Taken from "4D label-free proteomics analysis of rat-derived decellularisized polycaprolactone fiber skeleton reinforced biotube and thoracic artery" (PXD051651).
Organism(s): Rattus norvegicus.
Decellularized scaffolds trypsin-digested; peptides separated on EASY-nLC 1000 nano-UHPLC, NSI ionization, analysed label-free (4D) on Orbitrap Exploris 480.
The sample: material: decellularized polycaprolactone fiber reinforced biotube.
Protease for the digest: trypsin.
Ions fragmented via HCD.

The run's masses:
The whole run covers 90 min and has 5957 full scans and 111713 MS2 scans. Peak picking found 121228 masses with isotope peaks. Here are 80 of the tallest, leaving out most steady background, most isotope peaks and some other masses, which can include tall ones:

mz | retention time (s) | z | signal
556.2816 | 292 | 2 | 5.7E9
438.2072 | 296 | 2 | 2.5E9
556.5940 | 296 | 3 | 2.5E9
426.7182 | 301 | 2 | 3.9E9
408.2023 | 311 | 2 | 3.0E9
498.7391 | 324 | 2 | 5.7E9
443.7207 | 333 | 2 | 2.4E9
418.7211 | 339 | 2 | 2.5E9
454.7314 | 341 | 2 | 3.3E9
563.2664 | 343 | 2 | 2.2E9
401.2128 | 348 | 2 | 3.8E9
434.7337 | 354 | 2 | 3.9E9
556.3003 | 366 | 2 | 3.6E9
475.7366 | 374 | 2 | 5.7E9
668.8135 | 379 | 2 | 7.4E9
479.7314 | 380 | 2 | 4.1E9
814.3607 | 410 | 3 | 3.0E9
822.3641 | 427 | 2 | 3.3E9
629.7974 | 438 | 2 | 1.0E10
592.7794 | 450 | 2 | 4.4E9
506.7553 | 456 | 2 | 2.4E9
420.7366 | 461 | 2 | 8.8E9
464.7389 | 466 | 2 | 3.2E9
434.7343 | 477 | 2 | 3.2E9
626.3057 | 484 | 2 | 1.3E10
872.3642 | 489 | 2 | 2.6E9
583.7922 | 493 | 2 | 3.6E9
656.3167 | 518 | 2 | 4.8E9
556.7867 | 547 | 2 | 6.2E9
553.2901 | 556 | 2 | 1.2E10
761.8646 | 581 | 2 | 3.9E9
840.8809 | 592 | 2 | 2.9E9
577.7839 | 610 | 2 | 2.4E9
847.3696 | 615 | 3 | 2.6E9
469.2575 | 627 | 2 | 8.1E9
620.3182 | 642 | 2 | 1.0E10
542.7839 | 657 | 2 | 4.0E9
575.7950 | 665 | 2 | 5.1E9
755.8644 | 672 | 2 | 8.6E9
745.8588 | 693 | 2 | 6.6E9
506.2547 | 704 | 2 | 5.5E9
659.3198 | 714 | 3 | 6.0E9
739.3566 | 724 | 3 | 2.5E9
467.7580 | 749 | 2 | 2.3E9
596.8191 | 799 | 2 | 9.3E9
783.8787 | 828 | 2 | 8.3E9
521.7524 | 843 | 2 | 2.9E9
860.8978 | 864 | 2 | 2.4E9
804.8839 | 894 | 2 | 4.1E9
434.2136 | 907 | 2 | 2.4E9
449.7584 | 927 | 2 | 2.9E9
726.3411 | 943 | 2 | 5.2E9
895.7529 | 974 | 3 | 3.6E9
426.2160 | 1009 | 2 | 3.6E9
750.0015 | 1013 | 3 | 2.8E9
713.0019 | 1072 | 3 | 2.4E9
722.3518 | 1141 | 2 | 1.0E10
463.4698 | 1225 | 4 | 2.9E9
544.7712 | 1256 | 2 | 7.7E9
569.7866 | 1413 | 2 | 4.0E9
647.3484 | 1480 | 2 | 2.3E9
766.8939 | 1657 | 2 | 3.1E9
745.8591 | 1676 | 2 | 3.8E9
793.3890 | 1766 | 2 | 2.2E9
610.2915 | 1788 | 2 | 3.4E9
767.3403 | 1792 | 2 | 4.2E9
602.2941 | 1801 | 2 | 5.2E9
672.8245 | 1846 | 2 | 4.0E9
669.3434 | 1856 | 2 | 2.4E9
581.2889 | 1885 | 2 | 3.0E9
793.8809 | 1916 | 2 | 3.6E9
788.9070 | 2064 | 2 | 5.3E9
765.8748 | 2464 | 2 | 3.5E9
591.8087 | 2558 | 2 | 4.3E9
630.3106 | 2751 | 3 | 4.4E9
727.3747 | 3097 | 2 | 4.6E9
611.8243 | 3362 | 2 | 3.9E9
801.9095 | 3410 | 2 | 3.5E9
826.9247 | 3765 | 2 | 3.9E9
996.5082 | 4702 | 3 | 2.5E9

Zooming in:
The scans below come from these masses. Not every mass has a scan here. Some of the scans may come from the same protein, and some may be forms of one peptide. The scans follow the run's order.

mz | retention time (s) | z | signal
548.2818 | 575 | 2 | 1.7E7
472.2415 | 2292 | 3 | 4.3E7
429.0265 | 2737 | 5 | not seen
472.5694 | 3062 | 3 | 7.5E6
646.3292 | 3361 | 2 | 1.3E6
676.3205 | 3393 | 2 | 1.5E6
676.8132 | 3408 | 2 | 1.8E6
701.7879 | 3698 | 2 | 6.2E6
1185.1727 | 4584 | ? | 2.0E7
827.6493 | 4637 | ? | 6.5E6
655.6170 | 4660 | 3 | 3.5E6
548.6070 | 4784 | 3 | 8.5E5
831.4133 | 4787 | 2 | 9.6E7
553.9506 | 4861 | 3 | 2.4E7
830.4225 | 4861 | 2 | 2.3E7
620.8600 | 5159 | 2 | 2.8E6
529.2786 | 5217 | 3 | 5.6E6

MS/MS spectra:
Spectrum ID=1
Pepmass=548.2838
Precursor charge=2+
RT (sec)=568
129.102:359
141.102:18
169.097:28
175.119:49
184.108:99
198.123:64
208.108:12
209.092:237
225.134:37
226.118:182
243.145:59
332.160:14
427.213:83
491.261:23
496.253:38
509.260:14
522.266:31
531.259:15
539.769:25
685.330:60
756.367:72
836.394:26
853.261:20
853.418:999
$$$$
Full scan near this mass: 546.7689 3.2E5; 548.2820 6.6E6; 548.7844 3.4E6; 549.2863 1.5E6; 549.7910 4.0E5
Candidate: NKPAYFAER
Est. probability: 99%
Source protein: Annexin A4 (Anxa4, P55260)
Interpreted peaks:
ion	m/z
int PA-CO	141.102
int PA	169.097
y1	175.119
b2-H2O	225.134
b2-NH3	226.118
b2	243.145
int PAY	332.160
y7 2+	427.213
y8 2+	491.261
y4	522.266
p-NH3 2+	539.769
y5	685.330
y6	756.367
y7-NH3	836.394
y7	853.418

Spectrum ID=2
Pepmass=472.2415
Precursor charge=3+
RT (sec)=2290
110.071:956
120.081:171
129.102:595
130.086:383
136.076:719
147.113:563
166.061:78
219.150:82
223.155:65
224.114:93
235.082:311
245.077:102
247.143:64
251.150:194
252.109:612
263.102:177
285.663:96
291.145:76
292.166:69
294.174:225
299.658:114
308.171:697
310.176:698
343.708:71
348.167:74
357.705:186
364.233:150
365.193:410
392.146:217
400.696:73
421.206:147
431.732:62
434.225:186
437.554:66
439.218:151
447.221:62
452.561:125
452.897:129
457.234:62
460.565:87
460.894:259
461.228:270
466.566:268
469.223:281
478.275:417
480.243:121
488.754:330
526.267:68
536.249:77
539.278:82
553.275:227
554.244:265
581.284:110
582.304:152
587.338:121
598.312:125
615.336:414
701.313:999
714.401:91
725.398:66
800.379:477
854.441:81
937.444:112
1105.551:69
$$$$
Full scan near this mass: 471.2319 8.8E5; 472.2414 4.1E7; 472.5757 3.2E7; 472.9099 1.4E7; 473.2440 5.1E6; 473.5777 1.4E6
Candidate: NHLLHVFDEYK
Est. probability: 99%
Source protein: Annexin A4 (Anxa4, P55260)
Interpreted peaks:
ion	m/z
immonium H	110.071
immonium F	120.081
y1-H2O	129.102
y1-NH3	130.086
immonium Y	136.076
y1	147.113
int VF-CO	219.150
int HL-CO	223.155
a2	224.114
b2-NH3	235.082
int DE	245.077
int VF	247.143
int HL	251.150
b2	252.109
int FD	263.102
y2-H2O	292.166
b5-NH3 2+	299.658
b5 2+	308.171
y2	310.176
b3-NH3	348.167
b6 2+	357.705
int HLL	364.233
b3	365.193
int FDE	392.146
y6 2+	400.696
y3-H2O	421.206
y10 3+	434.225
y3	439.218
p-NH3 3+	466.566
y7 2+	469.223
b4	478.275
b8-NH3 2+	480.243
b8 2+	488.754
b9 2+	553.275
y4	554.244
y9 2+	582.304
a5	587.338
b5-NH3	598.312
b5	615.336
y5	701.313
b6	714.401
y6	800.379
y7	937.444
b9	1105.551

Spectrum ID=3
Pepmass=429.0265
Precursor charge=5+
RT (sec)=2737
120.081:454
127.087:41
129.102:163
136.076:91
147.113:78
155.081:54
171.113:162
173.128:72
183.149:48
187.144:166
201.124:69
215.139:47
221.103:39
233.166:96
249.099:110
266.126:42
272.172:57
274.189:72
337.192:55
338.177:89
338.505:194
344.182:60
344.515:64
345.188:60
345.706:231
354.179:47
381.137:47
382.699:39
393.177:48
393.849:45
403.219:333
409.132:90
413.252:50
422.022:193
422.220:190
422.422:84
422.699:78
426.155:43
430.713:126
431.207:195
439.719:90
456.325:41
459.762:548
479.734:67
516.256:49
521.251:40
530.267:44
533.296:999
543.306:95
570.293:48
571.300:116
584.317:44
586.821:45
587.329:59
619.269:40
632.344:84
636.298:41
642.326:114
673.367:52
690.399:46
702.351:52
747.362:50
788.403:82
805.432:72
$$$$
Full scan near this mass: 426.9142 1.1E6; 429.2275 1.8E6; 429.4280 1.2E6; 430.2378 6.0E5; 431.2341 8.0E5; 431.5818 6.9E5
Candidate: QHC[Carbamidomethyl]PLKNPTFLDYVRPR
Est. probability: 99%
Source protein: a variant or close relative of Sterol O-acyltransferase 1 (Soat1, O70536)
Interpreted peaks:
ion	m/z
immonium F	120.081
immonium Y	136.076
b2-NH3	249.099
b2	266.126
y2	272.172
y5-NH3 2+	337.192
y5 2+	345.706
b6 2+	382.699
y6 2+	403.219
b3-NH3	409.132
b3	426.155
b7-H2O 2+	430.713
b7-NH3 2+	431.207
b7 2+	439.719
y7 2+	459.762
b8-NH3 2+	479.734
y8 2+	533.296
b5-NH3	619.269
y10 2+	632.344
b5	636.298
y5	690.399
b6-NH3	747.362
y6-NH3	788.403
y6	805.432

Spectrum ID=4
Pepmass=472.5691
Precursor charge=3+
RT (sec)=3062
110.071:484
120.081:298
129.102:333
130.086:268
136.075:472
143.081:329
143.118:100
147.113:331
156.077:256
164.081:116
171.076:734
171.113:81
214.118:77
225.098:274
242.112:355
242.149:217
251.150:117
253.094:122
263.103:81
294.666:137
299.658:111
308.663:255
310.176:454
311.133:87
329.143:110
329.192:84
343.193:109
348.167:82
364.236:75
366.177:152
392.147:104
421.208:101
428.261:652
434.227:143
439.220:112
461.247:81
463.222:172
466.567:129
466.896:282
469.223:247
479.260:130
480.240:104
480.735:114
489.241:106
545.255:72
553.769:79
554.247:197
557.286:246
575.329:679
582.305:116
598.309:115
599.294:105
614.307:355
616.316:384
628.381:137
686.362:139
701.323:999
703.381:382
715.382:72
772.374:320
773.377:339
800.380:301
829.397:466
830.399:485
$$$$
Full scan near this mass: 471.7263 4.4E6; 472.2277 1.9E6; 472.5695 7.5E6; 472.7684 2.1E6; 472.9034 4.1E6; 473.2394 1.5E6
Compared with scan 2, the neutral mass is about 0.98 Da heavier. Recurring here: that scan's y2, y3, y4, y5, y6, y7 2+, y9 2+ and y10 3+. Moved by the same mass, divided by the ion's charge: scan 2's b2 to 253.094, b3 to 366.177, b4 to 479.260, b5 to 616.316, b5 2+ to 308.663.
Candidate: N[Deamidated]HLLHVFDEYK
Est. probability: 98%
Source protein: Annexin A4 (Anxa4, P55260)
Interpreted peaks:
ion	m/z
immonium H	110.071
immonium F	120.081
y1-H2O	129.102
y1-NH3	130.086
immonium Y	136.075
y1	147.113
a2	225.098
int HL	251.150
b2	253.094
int FD	263.103
b5-H2O 2+	299.658
b5 2+	308.663
y2	310.176
b3-H2O	348.167
int HLL	364.236
b3	366.177
int FDE	392.147
y3-H2O	421.208
y10 3+	434.227
y3	439.220
b4-H2O	461.247
p-H2O 3+	466.567
p-NH3 3+	466.896
y7 2+	469.223
b4	479.260
b8-H2O 2+	480.240
b8-NH3 2+	480.735
b8 2+	489.241
b9-NH3 2+	545.255
b9 2+	553.769
y4	554.247
y9 2+	582.305
b5-H2O	598.309
b5-NH3	599.294
b5	616.316
y5	701.323
b6	715.382
y6	800.380

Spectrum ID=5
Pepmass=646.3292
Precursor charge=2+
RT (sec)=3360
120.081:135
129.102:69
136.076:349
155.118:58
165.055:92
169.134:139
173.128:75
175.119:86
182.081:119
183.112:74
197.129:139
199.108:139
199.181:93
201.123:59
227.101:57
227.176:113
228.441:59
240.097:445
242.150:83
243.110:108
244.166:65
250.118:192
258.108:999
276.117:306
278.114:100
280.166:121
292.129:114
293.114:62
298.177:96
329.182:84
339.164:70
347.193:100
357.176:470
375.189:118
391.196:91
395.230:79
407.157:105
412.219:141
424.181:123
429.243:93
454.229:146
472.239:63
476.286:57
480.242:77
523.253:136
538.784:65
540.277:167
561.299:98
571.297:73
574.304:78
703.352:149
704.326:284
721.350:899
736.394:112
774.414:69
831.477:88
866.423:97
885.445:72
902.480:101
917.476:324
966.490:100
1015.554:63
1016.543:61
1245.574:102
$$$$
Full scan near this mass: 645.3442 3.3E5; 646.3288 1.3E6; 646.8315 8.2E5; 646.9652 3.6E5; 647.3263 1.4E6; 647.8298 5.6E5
Candidate: SSTVPVPTVNQY
Est. probability: 99%
Source protein: Sterol O-acyltransferase 1 (Soat1, O70536)
Interpreted peaks:
ion	m/z
immonium Y	136.076
int VP-CO	169.134
int TV-CO	173.128
y1	182.081
int TV-H2O	183.112
int VP	197.129
int PT	199.108
int TV	201.123
int NQ	243.110
b3-H2O	258.108
b3	276.117
int TVP-H2O	280.166
y2-H2O	292.129
y2-NH3	293.114
int TVP	298.177
a4	347.193
b4-H2O	357.176
b4	375.189
int PVPT	395.230
y3-NH3	407.157
int PTVN	412.219
y3	424.181
b5-H2O	454.229
b5	472.239
y4	523.253
int PTVNQ	540.277
y6-H2O	703.352
y6-NH3	704.326
y6	721.350
y8	917.476
y9	1016.543

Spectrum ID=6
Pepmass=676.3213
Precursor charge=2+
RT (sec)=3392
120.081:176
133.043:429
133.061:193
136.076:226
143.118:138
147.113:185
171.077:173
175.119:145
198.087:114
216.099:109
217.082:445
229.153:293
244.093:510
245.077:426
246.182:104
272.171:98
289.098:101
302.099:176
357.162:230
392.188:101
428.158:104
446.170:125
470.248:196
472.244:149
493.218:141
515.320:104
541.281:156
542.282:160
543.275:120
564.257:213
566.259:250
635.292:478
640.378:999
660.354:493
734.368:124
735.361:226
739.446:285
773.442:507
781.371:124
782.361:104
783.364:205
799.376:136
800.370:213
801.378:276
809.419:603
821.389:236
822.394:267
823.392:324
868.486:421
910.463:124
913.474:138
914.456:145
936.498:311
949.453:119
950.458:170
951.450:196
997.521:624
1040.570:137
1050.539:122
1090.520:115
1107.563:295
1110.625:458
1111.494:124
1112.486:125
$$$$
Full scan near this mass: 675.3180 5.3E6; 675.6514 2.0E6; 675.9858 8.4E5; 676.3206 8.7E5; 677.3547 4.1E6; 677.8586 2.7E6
Candidate: DEGNYLDDALVK
Est. probability: 99%
Source protein: a variant or close relative of Annexin A4 (Anxa4, P55260)
Interpreted peaks:
ion	m/z
immonium Y	136.076
y1	147.113
a2	217.082
y2-NH3	229.153
b2	245.077
y2	246.182
b3	302.099
y6	660.354
y7	773.442
y8	936.498
y9	1050.539
y10-NH3	1090.520
y10	1107.563

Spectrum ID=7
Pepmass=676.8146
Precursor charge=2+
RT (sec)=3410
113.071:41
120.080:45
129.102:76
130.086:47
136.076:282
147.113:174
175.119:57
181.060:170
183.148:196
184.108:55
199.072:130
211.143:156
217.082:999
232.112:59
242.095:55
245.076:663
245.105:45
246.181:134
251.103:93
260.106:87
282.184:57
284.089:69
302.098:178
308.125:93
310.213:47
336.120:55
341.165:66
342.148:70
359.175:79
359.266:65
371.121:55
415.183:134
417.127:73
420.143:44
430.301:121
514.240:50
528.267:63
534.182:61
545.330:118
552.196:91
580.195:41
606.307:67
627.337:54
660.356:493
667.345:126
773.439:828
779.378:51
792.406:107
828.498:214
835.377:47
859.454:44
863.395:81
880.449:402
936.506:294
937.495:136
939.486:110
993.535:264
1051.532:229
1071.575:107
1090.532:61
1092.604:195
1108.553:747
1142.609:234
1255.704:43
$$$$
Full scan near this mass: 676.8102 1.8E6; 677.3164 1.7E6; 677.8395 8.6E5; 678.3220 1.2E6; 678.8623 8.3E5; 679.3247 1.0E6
Relative to scan 6, this peptide measures about 0.99 Da heavier. The peaks in common include scan 6's b2, b3, y1, y2, y6, y7 and y8. Shifted by that mass: scan 6's y9 to 1051.532, y10 to 1108.553.
Candidate: DEGN[Deamidated]YLDDALVK
Est. probability: 99%
Source protein: a variant or close relative of Annexin A4 (Anxa4, P55260)
Interpreted peaks:
ion	m/z
y1-H2O	129.102
y1-NH3	130.086
immonium Y	136.076
y1	147.113
a2	217.082
b2	245.076
y2	246.181
b3-H2O	284.089
b3	302.098
int GN[Deamidated]Y	336.120
y3	359.266
int LDDA	415.183
b4	417.127
y4	430.301
y5	545.330
a5	552.196
b5	580.195
y6	660.356
y7	773.439
y8	936.506
y9	1051.532
y10-H2O	1090.532
y10	1108.553

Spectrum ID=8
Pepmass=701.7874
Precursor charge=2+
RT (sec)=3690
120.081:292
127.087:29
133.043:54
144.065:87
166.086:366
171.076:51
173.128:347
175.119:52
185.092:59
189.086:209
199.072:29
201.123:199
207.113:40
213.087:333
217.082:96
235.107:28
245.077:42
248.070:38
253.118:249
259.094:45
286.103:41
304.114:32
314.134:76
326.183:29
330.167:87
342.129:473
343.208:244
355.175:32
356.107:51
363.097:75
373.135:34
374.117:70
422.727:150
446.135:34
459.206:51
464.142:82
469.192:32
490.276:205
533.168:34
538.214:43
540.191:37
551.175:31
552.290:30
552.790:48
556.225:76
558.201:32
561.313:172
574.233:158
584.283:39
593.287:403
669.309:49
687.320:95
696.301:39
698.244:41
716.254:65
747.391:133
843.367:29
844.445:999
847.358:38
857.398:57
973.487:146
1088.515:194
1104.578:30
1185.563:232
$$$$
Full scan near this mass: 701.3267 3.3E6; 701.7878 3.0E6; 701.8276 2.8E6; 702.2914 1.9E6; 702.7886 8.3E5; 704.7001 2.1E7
Candidate: SLEEDIC[Carbamidomethyl]SDTSF
Est. probability: 99%
Source protein: Annexin A4 (Anxa4, P55260)
Interpreted peaks:
ion	m/z
immonium F	120.081
immonium C(cam)	133.043
y1	166.086
a2	173.128
b2	201.123
y2-H2O	235.107
y2	253.118
int SDT-H2O	286.103
int SDT	304.114
b3	330.167
int EED-H2O	356.107
int C[Carbamidomethyl]SD	363.097
int EED	374.117
b4	459.206
int C[Carbamidomethyl]SDT	464.142
y4	469.192
y5-H2O	538.214
y5	556.225
b5	574.233
b6-H2O	669.309
b6	687.320
y6-H2O	698.244
y6	716.254

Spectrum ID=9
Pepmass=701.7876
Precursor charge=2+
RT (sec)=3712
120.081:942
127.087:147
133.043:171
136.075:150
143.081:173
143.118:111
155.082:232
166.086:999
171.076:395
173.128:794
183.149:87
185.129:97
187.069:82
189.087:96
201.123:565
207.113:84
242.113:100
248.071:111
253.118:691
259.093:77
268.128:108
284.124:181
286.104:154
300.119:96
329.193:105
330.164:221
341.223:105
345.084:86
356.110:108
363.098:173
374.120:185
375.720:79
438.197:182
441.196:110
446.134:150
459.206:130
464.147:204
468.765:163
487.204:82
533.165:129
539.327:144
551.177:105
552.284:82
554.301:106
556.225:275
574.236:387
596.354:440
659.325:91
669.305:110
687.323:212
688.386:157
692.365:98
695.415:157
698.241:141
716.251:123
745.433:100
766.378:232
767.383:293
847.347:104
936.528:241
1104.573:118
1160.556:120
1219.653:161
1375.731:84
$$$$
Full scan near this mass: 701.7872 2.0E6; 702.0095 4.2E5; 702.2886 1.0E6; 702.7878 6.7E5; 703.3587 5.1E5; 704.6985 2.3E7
Same precursor as scan 8 and at about the same time. Recurring here: scan 8's b3, b4, b5, b6, y1, y2, y5 and y6.
Candidate: SLEEDIC[Carbamidomethyl]SDTSF
Est. probability: 99%
Source protein: Annexin A4 (Anxa4, P55260)
Interpreted peaks:
ion	m/z
immonium F	120.081
immonium C(cam)	133.043
y1	166.086
int TS-H2O	171.076
a2	173.128
int TS	189.087
b2	201.123
int C[Carbamidomethyl]S	248.071
y2	253.118
int EE	259.093
b3	330.164
int C[Carbamidomethyl]SD-H2O	345.084
int EED-H2O	356.110
int C[Carbamidomethyl]SD	363.098
int EED	374.120
b4-H2O	441.196
b4	459.206
int C[Carbamidomethyl]SDT	464.147
int LEED	487.204
y5	556.225
b5	574.236
a6	659.325
b6-H2O	669.305
b6	687.323
y6-H2O	698.241
y6	716.251
b7	847.347

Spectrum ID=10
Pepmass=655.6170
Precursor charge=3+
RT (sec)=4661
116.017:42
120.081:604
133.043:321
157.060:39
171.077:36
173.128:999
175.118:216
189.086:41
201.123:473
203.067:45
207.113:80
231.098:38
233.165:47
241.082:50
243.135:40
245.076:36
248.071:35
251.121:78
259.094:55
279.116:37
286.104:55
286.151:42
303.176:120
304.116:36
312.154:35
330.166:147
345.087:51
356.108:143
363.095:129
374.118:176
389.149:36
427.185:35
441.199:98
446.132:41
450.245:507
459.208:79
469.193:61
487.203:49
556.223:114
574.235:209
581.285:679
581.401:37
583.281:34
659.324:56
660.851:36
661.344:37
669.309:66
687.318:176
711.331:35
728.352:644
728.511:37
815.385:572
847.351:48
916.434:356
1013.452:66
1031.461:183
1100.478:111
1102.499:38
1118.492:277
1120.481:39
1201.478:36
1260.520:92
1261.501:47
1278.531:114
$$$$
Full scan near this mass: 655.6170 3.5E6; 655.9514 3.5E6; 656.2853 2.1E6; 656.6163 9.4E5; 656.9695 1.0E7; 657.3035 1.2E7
Compared with scan 9, the neutral mass is about 562.27 Da heavier. Recurring here: that scan's b2, b3, b4, b5, b6 and b7. Shifted by that mass: that scan's y1 to 728.352 (y5 here), y2 to 815.385 (y6 here), y5 to 1118.492 (y9 here), y6 to 1278.531 (y10 here).
Candidate: SLEEDIC[Carbamidomethyl]SDTSFMFQR
Est. probability: 99%
Source protein: Annexin A4 (Anxa4, P55260)
Interpreted peaks:
ion	m/z
immonium F	120.081
immonium C(cam)	133.043
int TS-H2O	171.077
a2	173.128
y1	175.118
int TS	189.086
b2	201.123
int SD	203.067
int EE-CO	231.098
int EE-H2O	241.082
int LE	243.135
int ED	245.076
int C[Carbamidomethyl]S	248.071
int FM-CO	251.121
int EE	259.094
int FM	279.116
int SDT-H2O	286.104
y2-NH3	286.151
y2	303.176
int SDT	304.116
b3-H2O	312.154
b3	330.166
int C[Carbamidomethyl]SD-H2O	345.087
int EED-H2O	356.108
int C[Carbamidomethyl]SD	363.095
int EED	374.118
int DIC[Carbamidomethyl]	389.149
b4-H2O	441.199
y3	450.245
b4	459.208
int LEED	487.203
b5-H2O	556.223
b5	574.235
y4	581.285
a6	659.324
b6-H2O	669.309
b6	687.318
y5-NH3	711.331
y5	728.352
y6	815.385
b7	847.351
y7	916.434
y8-H2O	1013.452
y8	1031.461
y9-H2O	1100.478
y9	1118.492
y10-H2O	1260.520
y10-NH3	1261.501
y10	1278.531

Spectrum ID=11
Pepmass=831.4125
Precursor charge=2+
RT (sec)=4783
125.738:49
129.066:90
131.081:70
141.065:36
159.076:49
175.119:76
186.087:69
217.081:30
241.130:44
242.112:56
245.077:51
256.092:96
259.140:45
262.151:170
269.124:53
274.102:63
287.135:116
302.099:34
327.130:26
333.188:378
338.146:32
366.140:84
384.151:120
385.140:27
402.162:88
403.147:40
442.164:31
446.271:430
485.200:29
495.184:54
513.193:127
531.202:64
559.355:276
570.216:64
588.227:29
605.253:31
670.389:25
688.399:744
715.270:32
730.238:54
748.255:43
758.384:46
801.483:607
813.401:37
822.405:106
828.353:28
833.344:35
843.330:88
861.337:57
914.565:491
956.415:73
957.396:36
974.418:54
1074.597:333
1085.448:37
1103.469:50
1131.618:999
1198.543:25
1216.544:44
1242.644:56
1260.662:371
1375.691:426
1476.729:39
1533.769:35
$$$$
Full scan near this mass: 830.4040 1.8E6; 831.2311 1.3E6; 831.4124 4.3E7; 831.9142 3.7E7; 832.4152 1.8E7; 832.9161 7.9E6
Candidate: GAGTDEGC[Carbamidomethyl]LIEILASR
Est. probability: 99%
Source protein: Annexin A4 (Anxa4, P55260)
Interpreted peaks:
ion	m/z
b2	129.066
int GT-CO	131.081
int GT-H2O	141.065
int GT	159.076
y1	175.119
b3	186.087
int TD	217.081
int DE	245.077
int GTD-H2O	256.092
a4	259.140
y2	262.151
b4-H2O	269.124
int GTD	274.102
b4	287.135
int DEG	302.099
y3	333.188
b5-H2O	384.151
b5	402.162
int GTDE	403.147
y4	446.271
b6-H2O	513.193
b6	531.202
y5	559.355
b7-H2O	570.216
b7	588.227
y6-H2O	670.389
y6	688.399
b8-H2O	730.238
b8	748.255
y7	801.483
p-H2O 2+	822.405
a9	833.344
b9-H2O	843.330
b9	861.337
y8	914.565
b10-H2O	956.415
b10	974.418
y9	1074.597
b11-H2O	1085.448
b11	1103.469
y10	1131.618
b12-H2O	1198.543
b12	1216.544
y11-H2O	1242.644
y11	1260.662
y12	1375.691
y13	1476.729
y14	1533.769

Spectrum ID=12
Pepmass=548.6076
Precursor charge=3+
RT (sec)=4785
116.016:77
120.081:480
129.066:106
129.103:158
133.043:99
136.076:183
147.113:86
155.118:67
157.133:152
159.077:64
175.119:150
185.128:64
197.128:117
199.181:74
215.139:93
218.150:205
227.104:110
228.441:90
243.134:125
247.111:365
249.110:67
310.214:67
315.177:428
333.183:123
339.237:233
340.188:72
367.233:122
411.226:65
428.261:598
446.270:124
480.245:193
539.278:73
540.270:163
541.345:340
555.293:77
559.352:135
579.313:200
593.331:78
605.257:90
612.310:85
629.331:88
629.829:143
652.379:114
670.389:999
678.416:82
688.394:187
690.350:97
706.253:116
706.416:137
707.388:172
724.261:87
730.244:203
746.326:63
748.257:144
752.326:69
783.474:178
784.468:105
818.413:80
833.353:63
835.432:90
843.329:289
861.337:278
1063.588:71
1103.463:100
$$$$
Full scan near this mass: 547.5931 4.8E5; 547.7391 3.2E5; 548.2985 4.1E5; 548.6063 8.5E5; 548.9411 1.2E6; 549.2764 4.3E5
Candidate: unassigned

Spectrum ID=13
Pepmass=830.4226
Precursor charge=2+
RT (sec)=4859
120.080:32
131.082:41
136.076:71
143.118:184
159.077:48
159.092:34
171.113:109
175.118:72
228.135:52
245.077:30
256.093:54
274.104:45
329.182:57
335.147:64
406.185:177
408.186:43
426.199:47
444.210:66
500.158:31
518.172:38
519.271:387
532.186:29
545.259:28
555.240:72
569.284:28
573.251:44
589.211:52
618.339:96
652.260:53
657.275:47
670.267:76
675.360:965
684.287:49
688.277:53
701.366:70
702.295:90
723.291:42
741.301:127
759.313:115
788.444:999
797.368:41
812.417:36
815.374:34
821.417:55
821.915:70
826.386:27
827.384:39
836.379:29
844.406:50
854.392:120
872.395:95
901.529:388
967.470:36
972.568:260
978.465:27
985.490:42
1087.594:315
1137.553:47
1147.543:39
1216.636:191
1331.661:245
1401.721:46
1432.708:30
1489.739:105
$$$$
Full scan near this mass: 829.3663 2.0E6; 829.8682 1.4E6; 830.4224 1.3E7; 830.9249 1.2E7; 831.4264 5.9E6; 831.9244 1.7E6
Candidate: GLGTDEDAIIGVLAC[Carbamidomethyl]R
Est. probability: 99%
Source protein: Annexin A4 (Anxa4, P55260)
Interpreted peaks:
ion	m/z
int GT-CO	131.082
a2	143.118
int GT	159.077
b2	171.113
y1	175.118
b3	228.135
int DE	245.077
int GTD-H2O	256.093
int GTD	274.104
b4	329.182
y2	335.147
y3	406.185
b5-H2O	426.199
b5	444.210
y4	519.271
a6	545.259
b6-H2O	555.240
b6	573.251
y5	618.339
b7-H2O	670.267
y6	675.360
b7	688.277
b8-H2O	741.301
b8	759.313
y7	788.444
p-H2O 2+	821.417
p-NH3 2+	821.915
a9	844.406
b9-H2O	854.392
b9	872.395
y8	901.529
b10-H2O	967.470
y9	972.568
b10	985.490
y10	1087.594
y11	1216.636
y12	1331.661
y13	1432.708
y14	1489.739

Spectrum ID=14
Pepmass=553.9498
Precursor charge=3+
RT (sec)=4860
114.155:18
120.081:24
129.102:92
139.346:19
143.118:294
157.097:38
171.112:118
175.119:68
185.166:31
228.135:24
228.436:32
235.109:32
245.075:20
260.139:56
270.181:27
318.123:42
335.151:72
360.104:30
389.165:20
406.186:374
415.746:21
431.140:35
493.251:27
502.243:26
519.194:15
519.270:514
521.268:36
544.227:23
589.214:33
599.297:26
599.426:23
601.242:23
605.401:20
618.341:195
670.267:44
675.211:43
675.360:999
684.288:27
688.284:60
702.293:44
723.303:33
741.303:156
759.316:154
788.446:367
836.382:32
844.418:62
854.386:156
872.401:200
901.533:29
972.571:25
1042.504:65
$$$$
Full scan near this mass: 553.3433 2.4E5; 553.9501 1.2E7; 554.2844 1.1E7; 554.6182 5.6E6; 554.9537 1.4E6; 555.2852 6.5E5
The same neutral mass as scan 13, at another charge and at about the same time. The peaks in common include scan 13's y2, y3, y4, y5, y6, y7, y8 and y9.
Candidate: GLGTDEDAIIGVLAC[Carbamidomethyl]R
Est. probability: 99%
Source protein: Annexin A4 (Anxa4, P55260)
Interpreted peaks:
ion	m/z
int GV-CO	129.102
a2	143.118
int GV	157.097
b2	171.112
y1	175.119
b3	228.135
int DE	245.075
y4 2+	260.139
int IGV	270.181
y2-NH3	318.123
y2	335.151
int DED	360.104
y3-NH3	389.165
y3	406.186
int DEDA	431.140
y4-NH3	502.243
y4	519.270
y5	618.341
b7-H2O	670.267
y6	675.360
b7	688.284
b8-H2O	741.303
b8	759.316
y7	788.446
b9-H2O	854.386
b9	872.401
y8	901.533
y9	972.571
b11	1042.504

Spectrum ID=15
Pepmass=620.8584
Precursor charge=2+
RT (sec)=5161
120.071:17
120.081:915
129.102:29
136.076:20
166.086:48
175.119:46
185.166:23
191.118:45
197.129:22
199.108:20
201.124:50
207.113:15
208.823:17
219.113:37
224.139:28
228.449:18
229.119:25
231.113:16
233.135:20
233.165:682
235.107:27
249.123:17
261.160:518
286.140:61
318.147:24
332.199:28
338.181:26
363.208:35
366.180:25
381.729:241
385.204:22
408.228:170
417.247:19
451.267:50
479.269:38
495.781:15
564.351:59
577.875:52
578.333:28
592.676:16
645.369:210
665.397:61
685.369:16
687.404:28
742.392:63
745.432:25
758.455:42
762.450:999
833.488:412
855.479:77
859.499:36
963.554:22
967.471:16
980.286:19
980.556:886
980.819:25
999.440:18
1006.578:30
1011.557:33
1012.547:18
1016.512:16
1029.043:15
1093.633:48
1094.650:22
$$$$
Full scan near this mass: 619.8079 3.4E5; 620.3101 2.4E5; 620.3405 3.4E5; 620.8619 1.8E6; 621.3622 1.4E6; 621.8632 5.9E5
Candidate: FLFAPTLIYR
Est. probability: 99%
Source protein: Sterol O-acyltransferase 1 (Soat1, O70536)
Interpreted peaks:
ion	m/z
immonium F	120.081
immonium Y	136.076
y1	175.119
int FA-CO	191.118
int PT	199.108
int FA	219.113
a2	233.165
b2	261.160
int LFA	332.199
y2	338.181
y6 2+	381.729
b3	408.228
y7 2+	417.247
y3	451.267
b4	479.269
y4	564.351
y5	665.397
y6-NH3	745.432
y6	762.450
y7	833.488
y8	980.556
y9	1093.633

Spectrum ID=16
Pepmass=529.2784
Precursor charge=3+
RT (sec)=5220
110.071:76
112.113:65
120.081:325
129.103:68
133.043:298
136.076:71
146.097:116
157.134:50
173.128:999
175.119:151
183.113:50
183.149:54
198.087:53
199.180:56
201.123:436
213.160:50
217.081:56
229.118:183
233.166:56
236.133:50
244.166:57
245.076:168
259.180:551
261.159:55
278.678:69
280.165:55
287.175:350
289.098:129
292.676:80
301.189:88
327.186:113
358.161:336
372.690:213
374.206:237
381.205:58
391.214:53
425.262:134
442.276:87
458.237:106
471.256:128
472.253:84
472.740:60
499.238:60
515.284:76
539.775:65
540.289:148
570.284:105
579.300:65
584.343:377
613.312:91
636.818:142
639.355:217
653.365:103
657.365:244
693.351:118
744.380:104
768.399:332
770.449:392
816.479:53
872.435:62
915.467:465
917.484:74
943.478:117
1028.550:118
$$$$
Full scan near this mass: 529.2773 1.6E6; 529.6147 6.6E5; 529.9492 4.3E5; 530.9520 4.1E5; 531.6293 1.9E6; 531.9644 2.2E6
Candidate: SLLDELFEVDHIR
Est. probability: 99%
Source protein: Sterol O-acyltransferase 1 (Soat1, O70536)
Interpreted peaks:
ion	m/z
immonium H	110.071
immonium F	120.081
a2	173.128
y1	175.119
b2-H2O	183.113
b2	201.123
int LDE	358.161
y3	425.262
y7 2+	458.237
y4	540.289
y9 2+	579.300
y10 2+	636.818
y5	639.355
y11 2+	693.351
y6	768.399
y7	915.467
y8	1028.550

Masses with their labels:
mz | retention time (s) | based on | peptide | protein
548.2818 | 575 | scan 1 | NKPAYFAER | Anxa4
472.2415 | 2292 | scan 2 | NHLLHVFDEYK | Anxa4
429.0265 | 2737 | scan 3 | QHC[Carbamidomethyl]PLKNPTFLDYVRPR | a variant or close relative of Soat1
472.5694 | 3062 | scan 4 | N[Deamidated]HLLHVFDEYK | Anxa4
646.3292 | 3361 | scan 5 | SSTVPVPTVNQY | Soat1
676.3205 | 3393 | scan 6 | DEGNYLDDALVK | a variant or close relative of Anxa4
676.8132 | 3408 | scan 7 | DEGN[Deamidated]YLDDALVK | a variant or close relative of Anxa4
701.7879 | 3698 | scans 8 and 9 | SLEEDIC[Carbamidomethyl]SDTSF | Anxa4
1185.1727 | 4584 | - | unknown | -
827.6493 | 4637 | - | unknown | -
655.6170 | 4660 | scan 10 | SLEEDIC[Carbamidomethyl]SDTSFMFQR | Anxa4
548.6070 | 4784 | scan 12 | unknown | -
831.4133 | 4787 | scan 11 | GAGTDEGC[Carbamidomethyl]LIEILASR | Anxa4
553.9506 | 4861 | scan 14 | GLGTDEDAIIGVLAC[Carbamidomethyl]R | Anxa4
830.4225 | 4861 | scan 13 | GLGTDEDAIIGVLAC[Carbamidomethyl]R | Anxa4
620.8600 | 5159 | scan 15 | FLFAPTLIYR | Soat1
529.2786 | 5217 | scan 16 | SLLDELFEVDHIR | Soat1

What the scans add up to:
- Scans 1, 2, 4, 6, 7, 8, 9, 10, 11, 13 and 14: 7 peptides of Annexin A4 (Anxa4, P55260) or of its close relatives.
- Scans 3, 5, 15 and 16: 4 peptides of Sterol O-acyltransferase 1 (Soat1, O70536) or of its close relatives.